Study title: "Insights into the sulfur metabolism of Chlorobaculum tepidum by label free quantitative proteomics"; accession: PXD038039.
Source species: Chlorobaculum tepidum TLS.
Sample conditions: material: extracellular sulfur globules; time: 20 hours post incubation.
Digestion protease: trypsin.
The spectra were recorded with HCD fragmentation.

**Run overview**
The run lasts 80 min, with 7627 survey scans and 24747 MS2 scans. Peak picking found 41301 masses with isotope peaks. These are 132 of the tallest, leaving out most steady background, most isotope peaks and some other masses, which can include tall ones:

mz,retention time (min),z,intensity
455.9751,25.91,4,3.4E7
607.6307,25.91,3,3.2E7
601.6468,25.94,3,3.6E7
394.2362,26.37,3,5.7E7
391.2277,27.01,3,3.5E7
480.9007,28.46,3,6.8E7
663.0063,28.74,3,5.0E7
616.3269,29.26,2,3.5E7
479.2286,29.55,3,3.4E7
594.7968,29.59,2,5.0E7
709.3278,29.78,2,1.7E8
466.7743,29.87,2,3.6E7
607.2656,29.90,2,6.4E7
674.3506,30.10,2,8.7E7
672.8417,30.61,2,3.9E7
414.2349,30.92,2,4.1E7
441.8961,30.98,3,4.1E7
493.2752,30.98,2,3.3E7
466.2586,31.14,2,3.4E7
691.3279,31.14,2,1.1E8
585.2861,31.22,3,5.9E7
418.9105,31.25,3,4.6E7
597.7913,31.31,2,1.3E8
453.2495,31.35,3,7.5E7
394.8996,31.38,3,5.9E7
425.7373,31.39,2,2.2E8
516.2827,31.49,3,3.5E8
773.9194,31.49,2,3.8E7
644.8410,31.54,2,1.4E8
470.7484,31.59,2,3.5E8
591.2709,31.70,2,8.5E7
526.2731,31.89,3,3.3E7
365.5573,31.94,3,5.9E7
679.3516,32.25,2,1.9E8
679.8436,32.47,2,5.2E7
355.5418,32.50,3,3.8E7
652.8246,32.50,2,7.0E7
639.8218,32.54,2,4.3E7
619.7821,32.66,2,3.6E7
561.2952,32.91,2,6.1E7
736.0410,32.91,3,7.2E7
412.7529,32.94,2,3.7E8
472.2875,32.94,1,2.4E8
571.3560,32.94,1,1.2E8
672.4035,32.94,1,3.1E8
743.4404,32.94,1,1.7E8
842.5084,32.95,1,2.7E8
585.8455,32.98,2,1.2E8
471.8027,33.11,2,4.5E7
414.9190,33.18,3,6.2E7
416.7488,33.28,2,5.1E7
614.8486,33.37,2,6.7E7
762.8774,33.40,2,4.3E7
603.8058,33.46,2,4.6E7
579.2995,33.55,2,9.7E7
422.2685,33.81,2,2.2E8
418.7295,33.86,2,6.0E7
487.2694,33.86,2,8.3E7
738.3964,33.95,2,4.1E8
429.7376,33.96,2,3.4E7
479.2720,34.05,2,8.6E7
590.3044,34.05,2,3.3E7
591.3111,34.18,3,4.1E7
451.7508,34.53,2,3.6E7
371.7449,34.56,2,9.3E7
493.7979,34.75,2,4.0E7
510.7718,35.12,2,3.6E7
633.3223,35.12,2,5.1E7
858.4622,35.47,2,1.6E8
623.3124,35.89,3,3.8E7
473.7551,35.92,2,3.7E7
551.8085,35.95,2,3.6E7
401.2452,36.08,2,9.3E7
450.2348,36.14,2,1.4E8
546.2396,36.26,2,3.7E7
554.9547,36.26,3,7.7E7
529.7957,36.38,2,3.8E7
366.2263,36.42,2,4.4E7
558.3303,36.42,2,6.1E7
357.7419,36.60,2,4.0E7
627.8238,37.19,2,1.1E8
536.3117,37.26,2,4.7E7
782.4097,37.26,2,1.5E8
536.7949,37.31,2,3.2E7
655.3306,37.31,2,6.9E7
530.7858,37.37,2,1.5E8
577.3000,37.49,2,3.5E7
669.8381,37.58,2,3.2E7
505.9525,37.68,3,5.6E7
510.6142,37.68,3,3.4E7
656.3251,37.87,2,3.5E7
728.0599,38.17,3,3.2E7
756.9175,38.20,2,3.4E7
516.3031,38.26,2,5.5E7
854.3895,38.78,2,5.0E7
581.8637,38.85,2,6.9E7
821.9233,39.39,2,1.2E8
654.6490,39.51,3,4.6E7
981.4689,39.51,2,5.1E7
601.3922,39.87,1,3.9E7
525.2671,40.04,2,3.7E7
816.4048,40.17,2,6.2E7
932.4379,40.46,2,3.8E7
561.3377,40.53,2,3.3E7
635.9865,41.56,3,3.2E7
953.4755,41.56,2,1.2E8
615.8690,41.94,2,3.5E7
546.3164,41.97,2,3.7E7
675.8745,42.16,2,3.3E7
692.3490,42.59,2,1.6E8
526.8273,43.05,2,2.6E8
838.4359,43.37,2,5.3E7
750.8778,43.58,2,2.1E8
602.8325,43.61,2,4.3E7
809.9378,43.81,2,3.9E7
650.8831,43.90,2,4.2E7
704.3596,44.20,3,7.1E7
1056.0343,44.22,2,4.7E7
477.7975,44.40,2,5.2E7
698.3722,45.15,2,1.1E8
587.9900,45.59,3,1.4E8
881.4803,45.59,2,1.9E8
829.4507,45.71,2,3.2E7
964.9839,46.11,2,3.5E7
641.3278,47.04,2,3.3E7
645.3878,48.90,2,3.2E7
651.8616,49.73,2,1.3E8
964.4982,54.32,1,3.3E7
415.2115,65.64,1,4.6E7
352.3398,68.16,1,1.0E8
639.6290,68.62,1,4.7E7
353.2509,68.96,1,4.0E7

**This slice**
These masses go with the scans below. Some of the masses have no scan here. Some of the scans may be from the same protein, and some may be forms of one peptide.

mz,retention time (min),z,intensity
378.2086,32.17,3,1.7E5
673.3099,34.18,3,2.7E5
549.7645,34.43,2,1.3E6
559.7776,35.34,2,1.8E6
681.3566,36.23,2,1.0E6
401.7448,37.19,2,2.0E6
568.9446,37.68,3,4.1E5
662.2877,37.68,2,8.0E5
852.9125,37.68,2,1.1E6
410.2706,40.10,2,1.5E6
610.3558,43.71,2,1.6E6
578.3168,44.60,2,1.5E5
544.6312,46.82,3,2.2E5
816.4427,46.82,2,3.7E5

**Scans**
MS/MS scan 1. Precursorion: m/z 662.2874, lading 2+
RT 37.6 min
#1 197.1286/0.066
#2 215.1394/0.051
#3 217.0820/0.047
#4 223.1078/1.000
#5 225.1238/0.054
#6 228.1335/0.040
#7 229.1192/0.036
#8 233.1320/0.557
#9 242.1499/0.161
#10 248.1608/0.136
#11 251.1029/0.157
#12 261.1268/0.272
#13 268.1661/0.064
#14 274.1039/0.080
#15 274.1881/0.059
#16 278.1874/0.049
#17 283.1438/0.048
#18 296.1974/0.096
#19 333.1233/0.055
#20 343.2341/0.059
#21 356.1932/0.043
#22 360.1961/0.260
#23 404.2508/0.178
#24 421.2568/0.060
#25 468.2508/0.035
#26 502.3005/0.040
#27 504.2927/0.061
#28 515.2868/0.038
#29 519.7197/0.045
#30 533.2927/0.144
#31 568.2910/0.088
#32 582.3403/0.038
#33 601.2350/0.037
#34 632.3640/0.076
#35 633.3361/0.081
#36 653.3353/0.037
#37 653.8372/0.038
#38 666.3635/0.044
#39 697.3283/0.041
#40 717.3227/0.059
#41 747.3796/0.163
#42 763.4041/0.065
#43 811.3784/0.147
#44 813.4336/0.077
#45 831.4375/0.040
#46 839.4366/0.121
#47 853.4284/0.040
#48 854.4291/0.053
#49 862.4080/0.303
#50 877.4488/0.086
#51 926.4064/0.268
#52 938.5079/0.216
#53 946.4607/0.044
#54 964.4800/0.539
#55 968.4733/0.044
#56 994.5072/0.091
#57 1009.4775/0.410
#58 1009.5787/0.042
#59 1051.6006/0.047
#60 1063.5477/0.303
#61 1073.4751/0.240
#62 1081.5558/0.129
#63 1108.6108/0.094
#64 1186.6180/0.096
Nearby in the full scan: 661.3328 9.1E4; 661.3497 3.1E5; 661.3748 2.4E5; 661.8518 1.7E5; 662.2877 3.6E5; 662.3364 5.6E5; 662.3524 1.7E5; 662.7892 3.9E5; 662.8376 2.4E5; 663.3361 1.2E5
Hits:
1. SYFDNEM(ox)FVR	99%
Protein: Uncharacterized protein (CT1012, Q8KDN3)
Labelled peaks: [(223.1078, "a_2"), (251.1029, "b_2"), (274.1881, "y_2"), (421.2568, "y_3"), (504.2927, "y_4-CH4SO"), (568.2910, "y_4"), (633.3361, "y_5-CH4SO"), (697.3283, "y_5"), (747.3796, "y_6-CH4SO"), (811.3784, "y_6"), (862.4080, "y_7-CH4SO"), (926.4064, "y_7"), (1009.4775, "y_8-CH4SO"), (1073.4751, "y_8")]

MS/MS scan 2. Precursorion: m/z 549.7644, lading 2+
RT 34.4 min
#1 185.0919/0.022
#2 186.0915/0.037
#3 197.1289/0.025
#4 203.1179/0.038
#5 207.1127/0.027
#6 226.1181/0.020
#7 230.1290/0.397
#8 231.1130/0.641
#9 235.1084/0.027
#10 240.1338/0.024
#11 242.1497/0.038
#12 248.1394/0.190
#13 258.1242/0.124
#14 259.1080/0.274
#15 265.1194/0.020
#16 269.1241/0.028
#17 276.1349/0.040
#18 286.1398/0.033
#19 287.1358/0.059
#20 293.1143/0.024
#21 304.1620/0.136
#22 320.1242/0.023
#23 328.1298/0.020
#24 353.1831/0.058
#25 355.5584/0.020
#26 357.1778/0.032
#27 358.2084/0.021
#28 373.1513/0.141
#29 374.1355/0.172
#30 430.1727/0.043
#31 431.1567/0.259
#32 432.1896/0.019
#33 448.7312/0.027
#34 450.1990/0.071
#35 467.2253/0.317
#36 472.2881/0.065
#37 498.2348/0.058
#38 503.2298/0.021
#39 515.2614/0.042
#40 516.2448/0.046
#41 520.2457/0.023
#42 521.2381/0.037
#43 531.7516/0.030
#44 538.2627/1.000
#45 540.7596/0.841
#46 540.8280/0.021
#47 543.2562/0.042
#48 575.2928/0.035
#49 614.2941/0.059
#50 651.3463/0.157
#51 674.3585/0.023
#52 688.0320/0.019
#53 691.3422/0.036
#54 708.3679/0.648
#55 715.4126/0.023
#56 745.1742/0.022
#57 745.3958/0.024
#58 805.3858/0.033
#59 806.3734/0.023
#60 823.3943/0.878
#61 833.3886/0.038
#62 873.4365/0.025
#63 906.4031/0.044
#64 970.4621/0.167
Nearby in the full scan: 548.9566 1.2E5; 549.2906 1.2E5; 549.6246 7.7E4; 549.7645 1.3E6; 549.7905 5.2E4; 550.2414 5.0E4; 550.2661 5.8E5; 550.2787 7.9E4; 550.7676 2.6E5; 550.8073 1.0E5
Hits:
1. QFDGLAYER	99%
Protein: Uncharacterized protein (CT1012, Q8KDN3)
Labelled peaks: [(207.1127, "internal AY-CO"), (235.1084, "internal AY"), (242.1497, "internal GLA"), (248.1394, "a_2"), (258.1242, "b_2-H2O"), (259.1080, "b_2-NH3"), (265.1194, "internal YE-CO"), (276.1349, "b_2"), (286.1398, "internal DGL"), (287.1358, "y_2-NH3"), (293.1143, "internal YE"), (304.1620, "y_2"), (320.1242, "internal FDG"), (357.1778, "internal DGLA"), (373.1513, "b_3-H2O"), (374.1355, "b_3-NH3"), (430.1727, "b_4-H2O"), (431.1567, "b_4-NH3"), (450.1990, "y_3-NH3"), (467.2253, "y_3"), (521.2381, "y_4-NH3"), (538.2627, "y_4"), (540.7596, "parent-H2O++"), (543.2562, "b_5-H2O"), (614.2941, "b_6-H2O"), (651.3463, "y_5"), (691.3422, "y_6-NH3"), (708.3679, "y_6"), (805.3858, "y_7-H2O"), (806.3734, "y_7-NH3"), (823.3943, "y_7"), (906.4031, "b_8-H2O"), (970.4621, "y_8")]

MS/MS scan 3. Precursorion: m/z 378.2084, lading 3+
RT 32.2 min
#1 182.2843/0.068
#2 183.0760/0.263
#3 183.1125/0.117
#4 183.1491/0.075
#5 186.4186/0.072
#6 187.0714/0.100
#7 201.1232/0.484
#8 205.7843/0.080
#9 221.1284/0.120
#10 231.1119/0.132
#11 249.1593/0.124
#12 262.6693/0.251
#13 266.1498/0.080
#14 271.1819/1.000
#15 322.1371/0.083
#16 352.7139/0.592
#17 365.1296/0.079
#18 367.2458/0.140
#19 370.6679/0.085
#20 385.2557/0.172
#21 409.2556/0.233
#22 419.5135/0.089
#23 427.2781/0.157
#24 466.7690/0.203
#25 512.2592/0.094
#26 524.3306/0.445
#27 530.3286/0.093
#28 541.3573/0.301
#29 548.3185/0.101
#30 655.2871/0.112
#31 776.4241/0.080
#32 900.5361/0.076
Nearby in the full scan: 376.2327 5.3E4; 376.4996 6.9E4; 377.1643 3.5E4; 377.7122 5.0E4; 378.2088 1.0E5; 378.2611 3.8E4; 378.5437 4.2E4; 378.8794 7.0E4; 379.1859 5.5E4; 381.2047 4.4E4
Hits:
1. EADLYPIRR	99%
Protein: ABC transporter, ATP-binding protein (CT0326, Q8KFK0)
Labelled peaks: [(183.0760, "b_2-H2O"), (187.0714, "internal AD"), (262.6693, "y_4-NH3++"), (271.1819, "y_4++"), (352.7139, "y_5++"), (367.2458, "internal PIR"), (409.2556, "y_6++"), (427.2781, "y_3-NH3"), (466.7690, "y_7++"), (524.3306, "y_4-NH3"), (541.3573, "y_4")]

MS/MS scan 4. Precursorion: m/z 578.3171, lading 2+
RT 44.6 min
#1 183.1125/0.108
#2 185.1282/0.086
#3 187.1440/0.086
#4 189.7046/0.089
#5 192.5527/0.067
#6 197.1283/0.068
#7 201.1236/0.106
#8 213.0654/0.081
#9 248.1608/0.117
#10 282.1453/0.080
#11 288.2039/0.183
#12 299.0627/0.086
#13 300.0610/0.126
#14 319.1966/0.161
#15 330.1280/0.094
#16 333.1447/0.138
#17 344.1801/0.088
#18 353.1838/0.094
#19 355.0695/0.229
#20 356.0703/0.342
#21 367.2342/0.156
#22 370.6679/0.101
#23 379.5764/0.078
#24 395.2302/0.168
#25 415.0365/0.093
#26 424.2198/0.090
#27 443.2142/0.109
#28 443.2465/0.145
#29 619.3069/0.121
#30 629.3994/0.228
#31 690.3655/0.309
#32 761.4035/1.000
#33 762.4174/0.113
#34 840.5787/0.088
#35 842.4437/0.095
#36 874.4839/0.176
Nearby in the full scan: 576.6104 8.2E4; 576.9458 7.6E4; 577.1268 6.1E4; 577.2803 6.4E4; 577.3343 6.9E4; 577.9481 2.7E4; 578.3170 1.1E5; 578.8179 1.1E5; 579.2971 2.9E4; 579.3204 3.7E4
Hits:
1. (pyro)-QVALAEEIATK	99%
Protein: FusA/NodT family protein (CT0376, Q8KFF1)
Labelled peaks: [(183.1125, "a_2"), (248.1608, "y_2"), (282.1453, "b_3"), (319.1966, "y_3"), (330.1280, "internal AEE"), (367.2342, "a_4"), (395.2302, "b_4"), (443.2142, "internal LAEE"), (690.3655, "y_6"), (761.4035, "y_7"), (874.4839, "y_8")]

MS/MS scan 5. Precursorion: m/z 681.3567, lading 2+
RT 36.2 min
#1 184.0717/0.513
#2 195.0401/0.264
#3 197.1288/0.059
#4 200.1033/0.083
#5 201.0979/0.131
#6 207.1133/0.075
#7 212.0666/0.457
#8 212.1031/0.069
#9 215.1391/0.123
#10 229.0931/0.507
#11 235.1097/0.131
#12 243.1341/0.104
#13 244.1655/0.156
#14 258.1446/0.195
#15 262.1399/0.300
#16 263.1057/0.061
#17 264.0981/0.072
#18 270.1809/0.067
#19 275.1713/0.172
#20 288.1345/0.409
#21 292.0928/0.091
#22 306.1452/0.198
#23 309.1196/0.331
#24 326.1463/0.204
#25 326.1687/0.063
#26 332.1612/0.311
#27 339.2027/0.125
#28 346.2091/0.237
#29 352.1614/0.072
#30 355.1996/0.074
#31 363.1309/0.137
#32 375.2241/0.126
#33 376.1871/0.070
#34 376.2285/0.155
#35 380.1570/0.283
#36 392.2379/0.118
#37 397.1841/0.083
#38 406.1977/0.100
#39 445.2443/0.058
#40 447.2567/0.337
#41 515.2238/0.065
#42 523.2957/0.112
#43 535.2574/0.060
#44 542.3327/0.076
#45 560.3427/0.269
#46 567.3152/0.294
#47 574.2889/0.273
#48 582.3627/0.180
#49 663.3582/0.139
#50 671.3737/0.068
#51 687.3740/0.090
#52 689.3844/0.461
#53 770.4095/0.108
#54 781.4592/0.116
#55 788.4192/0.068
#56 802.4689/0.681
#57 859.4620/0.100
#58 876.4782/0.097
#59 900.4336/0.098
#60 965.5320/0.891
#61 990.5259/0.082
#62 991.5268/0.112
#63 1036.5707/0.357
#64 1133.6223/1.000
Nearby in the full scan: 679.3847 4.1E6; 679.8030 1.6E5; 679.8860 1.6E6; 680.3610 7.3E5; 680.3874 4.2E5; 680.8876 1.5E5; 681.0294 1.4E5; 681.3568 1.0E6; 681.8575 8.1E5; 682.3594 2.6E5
Hits:
1. NNPAYLELTAQK	99%
Protein: FusA/NodT family protein (CT0376, Q8KFF1)
Labelled peaks: [(197.1288, "internal LT-H2O"), (200.1033, "internal AQ"), (201.0979, "a_2"), (207.1133, "internal AY-CO"), (212.0666, "b_2-NH3"), (212.1031, "internal NP"), (215.1391, "internal LT"), (229.0931, "b_2"), (235.1097, "internal AY"), (243.1341, "internal LE"), (258.1446, "y_2-NH3"), (275.1713, "y_2"), (309.1196, "b_3-NH3"), (326.1463, "b_3"), (332.1612, "internal PAY"), (346.2091, "y_3"), (380.1570, "b_4-NH3"), (397.1841, "b_4"), (406.1977, "internal YLE"), (445.2443, "internal PAYL"), (447.2567, "y_4"), (542.3327, "y_5-H2O"), (560.3427, "y_5"), (567.3152, "y_10++"), (574.2889, "internal PAYLE"), (671.3737, "y_6-H2O"), (687.3740, "internal PAYLEL"), (689.3844, "y_6"), (802.4689, "y_7"), (965.5320, "y_8"), (1036.5707, "y_9"), (1133.6223, "y_10")]

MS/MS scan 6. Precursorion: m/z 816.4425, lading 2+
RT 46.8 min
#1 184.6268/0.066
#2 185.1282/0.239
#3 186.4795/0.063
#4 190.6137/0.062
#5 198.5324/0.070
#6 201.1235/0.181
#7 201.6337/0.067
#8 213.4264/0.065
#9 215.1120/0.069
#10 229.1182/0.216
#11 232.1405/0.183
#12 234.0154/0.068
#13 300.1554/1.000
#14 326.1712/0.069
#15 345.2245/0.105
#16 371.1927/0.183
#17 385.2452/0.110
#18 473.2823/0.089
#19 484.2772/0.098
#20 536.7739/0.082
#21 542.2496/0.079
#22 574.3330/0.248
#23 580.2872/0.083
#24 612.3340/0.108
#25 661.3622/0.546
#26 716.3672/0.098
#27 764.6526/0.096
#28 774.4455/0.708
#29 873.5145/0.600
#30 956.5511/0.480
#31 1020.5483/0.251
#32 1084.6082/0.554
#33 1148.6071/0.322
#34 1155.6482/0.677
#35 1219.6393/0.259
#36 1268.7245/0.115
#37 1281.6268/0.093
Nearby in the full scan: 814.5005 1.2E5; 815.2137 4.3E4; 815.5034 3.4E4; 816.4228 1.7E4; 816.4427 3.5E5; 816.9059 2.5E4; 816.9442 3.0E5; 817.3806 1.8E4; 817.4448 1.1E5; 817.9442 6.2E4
Hits:
1. ALDLAQM(ox)VLSTQLGR	99%
Protein: FusA/NodT family protein (CT0376, Q8KFF1)
Labelled peaks: [(185.1282, "b_2"), (201.1235, "internal LS"), (215.1120, "y_2-NH3"), (229.1182, "internal LD"), (232.1405, "y_2"), (300.1554, "b_3"), (345.2245, "y_3"), (473.2823, "y_4"), (484.2772, "b_5"), (574.3330, "y_5"), (612.3340, "b_6"), (661.3622, "y_6"), (774.4455, "y_7"), (873.5145, "y_8"), (956.5511, "y_9-CH4SO"), (1020.5483, "y_9"), (1084.6082, "y_10-CH4SO"), (1148.6071, "y_10"), (1155.6482, "y_11-CH4SO"), (1219.6393, "y_11"), (1268.7245, "y_12-CH4SO")]

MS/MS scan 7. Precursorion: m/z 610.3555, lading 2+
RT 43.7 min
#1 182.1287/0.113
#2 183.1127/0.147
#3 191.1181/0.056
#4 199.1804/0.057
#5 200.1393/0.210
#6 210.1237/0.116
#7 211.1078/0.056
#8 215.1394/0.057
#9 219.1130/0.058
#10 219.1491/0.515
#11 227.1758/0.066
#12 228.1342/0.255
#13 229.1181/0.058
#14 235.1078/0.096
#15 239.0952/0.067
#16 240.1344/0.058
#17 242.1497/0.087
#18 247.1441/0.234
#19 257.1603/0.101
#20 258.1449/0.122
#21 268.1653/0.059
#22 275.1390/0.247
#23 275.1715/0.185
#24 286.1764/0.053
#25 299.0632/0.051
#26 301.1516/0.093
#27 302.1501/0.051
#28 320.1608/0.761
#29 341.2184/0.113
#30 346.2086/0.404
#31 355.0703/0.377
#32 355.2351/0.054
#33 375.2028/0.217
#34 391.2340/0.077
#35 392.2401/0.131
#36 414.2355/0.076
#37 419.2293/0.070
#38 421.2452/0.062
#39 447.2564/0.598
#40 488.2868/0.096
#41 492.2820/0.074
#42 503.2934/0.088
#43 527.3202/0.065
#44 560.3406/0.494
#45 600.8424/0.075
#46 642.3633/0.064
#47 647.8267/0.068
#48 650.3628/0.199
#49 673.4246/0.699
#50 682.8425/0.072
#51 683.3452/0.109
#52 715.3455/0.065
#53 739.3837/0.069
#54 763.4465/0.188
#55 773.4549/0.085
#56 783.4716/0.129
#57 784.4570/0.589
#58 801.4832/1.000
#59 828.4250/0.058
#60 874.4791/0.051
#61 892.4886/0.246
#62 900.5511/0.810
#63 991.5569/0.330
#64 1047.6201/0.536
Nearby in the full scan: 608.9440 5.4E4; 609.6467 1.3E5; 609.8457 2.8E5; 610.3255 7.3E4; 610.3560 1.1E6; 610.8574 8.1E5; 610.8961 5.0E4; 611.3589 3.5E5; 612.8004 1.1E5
Hits:
1. TAFVQLLTAQK	99%
Protein: FusA/NodT family protein (CT0376, Q8KFF1)
Labelled peaks: [(191.1181, "internal AF-CO"), (199.1804, "internal LL-CO"), (200.1393, "internal VQ-CO"), (215.1394, "internal LT"), (219.1130, "internal AF"), (219.1491, "internal FV-CO"), (227.1758, "internal LL"), (228.1342, "internal VQ"), (242.1497, "internal QL"), (247.1441, "internal FV"), (257.1603, "y_2-H2O"), (258.1449, "y_2-NH3"), (268.1653, "internal LTA-H2O"), (275.1715, "y_2"), (286.1764, "internal LTA"), (301.1516, "internal TAQ"), (302.1501, "b_3-H2O"), (320.1608, "b_3"), (341.2184, "internal VQL"), (346.2086, "y_3"), (355.2351, "internal QLL"), (375.2028, "internal FVQ"), (391.2340, "a_4"), (392.2401, "y_7-H2O++"), (414.2355, "internal LTAQ"), (419.2293, "b_4"), (447.2564, "y_4"), (488.2868, "internal FVQL"), (560.3406, "y_5"), (642.3633, "b_6-H2O"), (673.4246, "y_6"), (773.4549, "b_7"), (783.4716, "y_7-H2O"), (784.4570, "y_7-NH3"), (801.4832, "y_7"), (900.5511, "y_8"), (1047.6201, "y_9")]

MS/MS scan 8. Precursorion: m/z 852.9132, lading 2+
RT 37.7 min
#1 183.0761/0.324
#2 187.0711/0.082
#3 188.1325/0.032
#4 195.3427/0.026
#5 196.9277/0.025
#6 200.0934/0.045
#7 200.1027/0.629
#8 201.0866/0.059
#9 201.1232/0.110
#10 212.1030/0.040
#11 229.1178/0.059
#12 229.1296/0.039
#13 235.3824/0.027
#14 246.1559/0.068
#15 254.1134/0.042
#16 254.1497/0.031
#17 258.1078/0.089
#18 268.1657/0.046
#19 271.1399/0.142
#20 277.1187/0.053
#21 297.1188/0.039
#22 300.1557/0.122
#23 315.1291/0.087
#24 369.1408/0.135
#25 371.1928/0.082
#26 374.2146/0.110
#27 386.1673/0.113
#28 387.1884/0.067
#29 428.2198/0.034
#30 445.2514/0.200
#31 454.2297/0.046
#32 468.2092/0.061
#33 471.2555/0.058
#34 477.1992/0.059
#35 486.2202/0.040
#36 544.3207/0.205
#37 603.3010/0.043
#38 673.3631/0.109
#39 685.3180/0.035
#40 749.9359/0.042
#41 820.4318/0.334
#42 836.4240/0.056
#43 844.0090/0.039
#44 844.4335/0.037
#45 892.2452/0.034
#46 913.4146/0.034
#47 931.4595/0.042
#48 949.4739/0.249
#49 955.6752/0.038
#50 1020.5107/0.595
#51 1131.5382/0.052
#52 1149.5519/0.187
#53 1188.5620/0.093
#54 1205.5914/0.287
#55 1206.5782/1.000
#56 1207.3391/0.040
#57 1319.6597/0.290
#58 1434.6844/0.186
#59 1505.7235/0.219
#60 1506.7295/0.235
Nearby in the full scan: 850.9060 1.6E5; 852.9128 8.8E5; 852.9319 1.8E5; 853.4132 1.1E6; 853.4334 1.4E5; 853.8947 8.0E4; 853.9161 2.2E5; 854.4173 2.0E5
Hits:
1. AQADLGEAEFEVAQAR	99%
Protein: FusA/NodT family protein (CT0376, Q8KFF1)
Labelled peaks: [(183.0761, "b_2-NH3"), (187.0711, "internal AD"), (200.1027, "b_2"), (201.0866, "internal EA"), (201.1232, "internal DL-CO"), (229.1178, "internal DL"), (229.1296, "y_2-NH3"), (246.1559, "y_2"), (254.1134, "b_3-NH3"), (258.1078, "internal GEA"), (271.1399, "b_3"), (277.1187, "internal EF"), (300.1557, "internal ADL"), (315.1291, "internal QAD"), (369.1408, "b_4-NH3"), (371.1928, "internal LGEA"), (374.2146, "y_3"), (386.1673, "b_4"), (445.2514, "y_4"), (477.1992, "internal EAEF"), (544.3207, "y_5"), (673.3631, "y_6"), (685.3180, "b_7"), (820.4318, "y_7"), (931.4595, "y_8-H2O"), (949.4739, "y_8"), (1020.5107, "y_9"), (1131.5382, "y_10-H2O"), (1149.5519, "y_10"), (1188.5620, "y_11-H2O"), (1206.5782, "y_11"), (1319.6597, "y_12"), (1434.6844, "y_13"), (1505.7235, "y_14"), (1506.7295, "y_14 13C")]

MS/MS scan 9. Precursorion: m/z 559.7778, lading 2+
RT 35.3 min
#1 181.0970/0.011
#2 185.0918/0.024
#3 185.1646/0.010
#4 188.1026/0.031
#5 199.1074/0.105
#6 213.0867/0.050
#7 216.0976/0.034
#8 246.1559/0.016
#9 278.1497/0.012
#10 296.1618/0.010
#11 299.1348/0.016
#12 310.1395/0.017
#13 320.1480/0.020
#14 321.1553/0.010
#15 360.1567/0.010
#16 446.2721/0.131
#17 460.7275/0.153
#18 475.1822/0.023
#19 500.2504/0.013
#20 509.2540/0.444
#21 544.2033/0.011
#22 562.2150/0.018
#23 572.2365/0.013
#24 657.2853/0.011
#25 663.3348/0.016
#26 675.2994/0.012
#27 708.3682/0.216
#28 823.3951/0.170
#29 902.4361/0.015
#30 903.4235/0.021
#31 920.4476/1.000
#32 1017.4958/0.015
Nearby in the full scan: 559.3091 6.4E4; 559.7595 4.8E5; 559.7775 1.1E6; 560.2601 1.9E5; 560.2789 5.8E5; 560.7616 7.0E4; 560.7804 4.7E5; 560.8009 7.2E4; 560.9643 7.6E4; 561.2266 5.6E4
Hits:
1. TPPDFDSIAR	99%
Protein: FusA/NodT family protein (CT0376, Q8KFF1)
Labelled peaks: [(181.0970, "b_2-H2O"), (185.0918, "internal PD-CO"), (199.1074, "b_2"), (213.0867, "internal PD"), (246.1559, "y_2"), (278.1497, "b_3-H2O"), (296.1618, "b_3"), (310.1395, "internal PPD"), (360.1567, "internal PDF"), (446.2721, "y_4"), (460.7275, "y_8++"), (475.1822, "internal PDFD"), (500.2504, "y_9-H2O++"), (509.2540, "y_9++"), (562.2150, "internal PDFDS"), (572.2365, "internal PPDFD"), (675.2994, "internal PDFDSI"), (708.3682, "y_6"), (823.3951, "y_7"), (902.4361, "y_8-H2O"), (903.4235, "y_8-NH3"), (920.4476, "y_8"), (1017.4958, "y_9")]

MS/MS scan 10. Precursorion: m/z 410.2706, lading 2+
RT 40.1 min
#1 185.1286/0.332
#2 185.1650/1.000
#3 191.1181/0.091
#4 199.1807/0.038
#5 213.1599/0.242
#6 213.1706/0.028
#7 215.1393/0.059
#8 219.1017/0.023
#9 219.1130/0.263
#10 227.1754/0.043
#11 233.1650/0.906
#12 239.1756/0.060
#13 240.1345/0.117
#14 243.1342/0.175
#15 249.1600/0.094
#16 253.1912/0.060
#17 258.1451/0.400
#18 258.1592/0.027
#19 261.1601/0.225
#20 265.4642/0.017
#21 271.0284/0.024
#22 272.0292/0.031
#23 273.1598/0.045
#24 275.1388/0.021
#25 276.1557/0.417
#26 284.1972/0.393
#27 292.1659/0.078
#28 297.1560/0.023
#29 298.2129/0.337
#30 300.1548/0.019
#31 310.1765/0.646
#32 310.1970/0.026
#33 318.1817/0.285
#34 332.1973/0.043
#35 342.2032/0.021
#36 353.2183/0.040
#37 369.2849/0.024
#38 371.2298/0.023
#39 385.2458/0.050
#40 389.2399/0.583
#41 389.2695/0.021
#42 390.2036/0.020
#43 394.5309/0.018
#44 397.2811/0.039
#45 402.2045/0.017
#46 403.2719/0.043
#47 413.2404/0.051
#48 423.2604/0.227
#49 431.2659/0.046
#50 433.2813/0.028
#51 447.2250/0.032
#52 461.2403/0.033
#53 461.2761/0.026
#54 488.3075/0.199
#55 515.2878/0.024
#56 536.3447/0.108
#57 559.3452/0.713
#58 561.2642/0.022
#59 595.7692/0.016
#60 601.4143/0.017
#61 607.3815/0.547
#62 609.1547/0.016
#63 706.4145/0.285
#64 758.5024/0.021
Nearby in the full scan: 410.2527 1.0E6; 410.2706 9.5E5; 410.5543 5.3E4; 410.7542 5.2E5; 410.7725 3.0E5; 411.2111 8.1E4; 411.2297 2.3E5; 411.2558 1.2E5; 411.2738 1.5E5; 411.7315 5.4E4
Hits:
1. LVALLYK	95%
Protein: FusA/NodT family protein (CT0376, Q8KFF1)
Labelled peaks: [(185.1650, "a_2"), (213.1599, "b_2"), (284.1972, "b_3"), (292.1659, "y_2-H2O"), (298.2129, "internal ALL"), (310.1765, "y_2"), (369.2849, "a_4"), (397.2811, "b_4"), (423.2604, "y_3"), (461.2761, "internal ALLY"), (536.3447, "y_4"), (607.3815, "y_5")]
Probably mixed in: LFAVLEK (2+, m/z 410.25): b_2 261.1601, y_2 276.1557, b_3 332.1973, y_3 389.2399, b_4 431.2659, y_4 488.3075, y_5 559.3452, y_6 706.4145

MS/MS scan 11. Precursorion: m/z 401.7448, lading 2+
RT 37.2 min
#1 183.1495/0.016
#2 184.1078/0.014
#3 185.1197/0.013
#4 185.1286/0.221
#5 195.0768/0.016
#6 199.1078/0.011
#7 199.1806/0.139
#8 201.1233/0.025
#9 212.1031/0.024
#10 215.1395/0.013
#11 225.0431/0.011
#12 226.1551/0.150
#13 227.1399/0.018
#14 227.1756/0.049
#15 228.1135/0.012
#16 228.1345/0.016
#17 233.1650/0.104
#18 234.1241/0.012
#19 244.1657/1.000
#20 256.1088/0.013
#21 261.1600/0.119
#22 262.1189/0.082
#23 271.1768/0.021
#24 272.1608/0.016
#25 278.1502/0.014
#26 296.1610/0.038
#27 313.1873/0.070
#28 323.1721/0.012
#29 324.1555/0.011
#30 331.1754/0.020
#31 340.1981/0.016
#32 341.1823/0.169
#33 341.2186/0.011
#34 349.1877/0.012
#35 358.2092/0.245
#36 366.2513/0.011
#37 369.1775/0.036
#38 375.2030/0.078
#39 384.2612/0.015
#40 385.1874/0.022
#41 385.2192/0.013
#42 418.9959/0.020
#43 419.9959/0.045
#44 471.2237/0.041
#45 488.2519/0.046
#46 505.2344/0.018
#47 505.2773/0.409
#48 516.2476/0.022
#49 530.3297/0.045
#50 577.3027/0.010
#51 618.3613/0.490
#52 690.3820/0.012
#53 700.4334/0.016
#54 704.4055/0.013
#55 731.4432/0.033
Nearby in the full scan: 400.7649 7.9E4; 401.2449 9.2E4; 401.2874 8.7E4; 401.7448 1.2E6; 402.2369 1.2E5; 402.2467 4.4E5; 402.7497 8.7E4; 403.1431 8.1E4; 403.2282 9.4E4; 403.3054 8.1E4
Hits:
1. ALIFNPK	99%
Protein: ABC transporter, ATP-binding protein (CT0326, Q8KFK0)
Labelled peaks: [(184.1078, "internal NP-CO"), (185.1286, "b_2"), (199.1806, "internal LI-CO"), (212.1031, "internal NP"), (226.1551, "y_2-H2O"), (227.1399, "y_2-NH3"), (227.1756, "internal LI"), (233.1650, "internal IF-CO"), (234.1241, "internal FN-CO"), (244.1657, "y_2"), (261.1600, "internal IF"), (262.1189, "internal FN"), (340.1981, "y_3-H2O"), (341.1823, "y_3-NH3"), (358.2092, "y_3"), (375.2030, "internal IFN"), (488.2519, "y_4-NH3"), (505.2773, "y_4"), (618.3613, "y_5"), (731.4432, "y_6")]

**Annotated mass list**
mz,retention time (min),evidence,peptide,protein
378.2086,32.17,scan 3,EADLYPIRR,"ABC transporter, ATP-binding protein (Q8KFK0)"
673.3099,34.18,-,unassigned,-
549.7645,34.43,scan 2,QFDGLAYER,Uncharacterized protein (Q8KDN3)
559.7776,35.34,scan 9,TPPDFDSIAR,FusA/NodT family protein (Q8KFF1)
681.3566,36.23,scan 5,NNPAYLELTAQK,FusA/NodT family protein (Q8KFF1)
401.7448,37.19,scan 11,ALIFNPK,"ABC transporter, ATP-binding protein (Q8KFK0)"
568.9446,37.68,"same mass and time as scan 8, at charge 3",AQADLGEAEFEVAQAR,FusA/NodT family protein (Q8KFF1)
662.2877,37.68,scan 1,SYFDNEM(ox)FVR,Uncharacterized protein (Q8KDN3)
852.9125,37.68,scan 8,AQADLGEAEFEVAQAR,FusA/NodT family protein (Q8KFF1)
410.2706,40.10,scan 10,LVALLYK,FusA/NodT family protein (Q8KFF1)
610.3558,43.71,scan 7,TAFVQLLTAQK,FusA/NodT family protein (Q8KFF1)
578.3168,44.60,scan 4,(pyro)-QVALAEEIATK,FusA/NodT family protein (Q8KFF1)
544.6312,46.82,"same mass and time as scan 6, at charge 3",ALDLAQM(ox)VLSTQLGR,FusA/NodT family protein (Q8KFF1)
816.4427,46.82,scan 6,ALDLAQM(ox)VLSTQLGR,FusA/NodT family protein (Q8KFF1)

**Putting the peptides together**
- Scans 1 and 2: 2 peptides of Uncharacterized protein (CT1012, Q8KDN3). These scans cover residues 174-182 and 218-227 of its 479 residues.
- Scans 3 and 11: 2 peptides of ABC transporter, ATP-binding protein (CT0326, Q8KFK0). These scans cover residues 70-78 and 151-157 of its 244 residues.
- Scans 4, 5, 6, 7, 8, 9 and 10: 7 peptides of FusA/NodT family protein (CT0376, Q8KFF1). These scans cover residues 150-171, 178-184, 196-211, 213-227 and 247-268 of its 436 residues.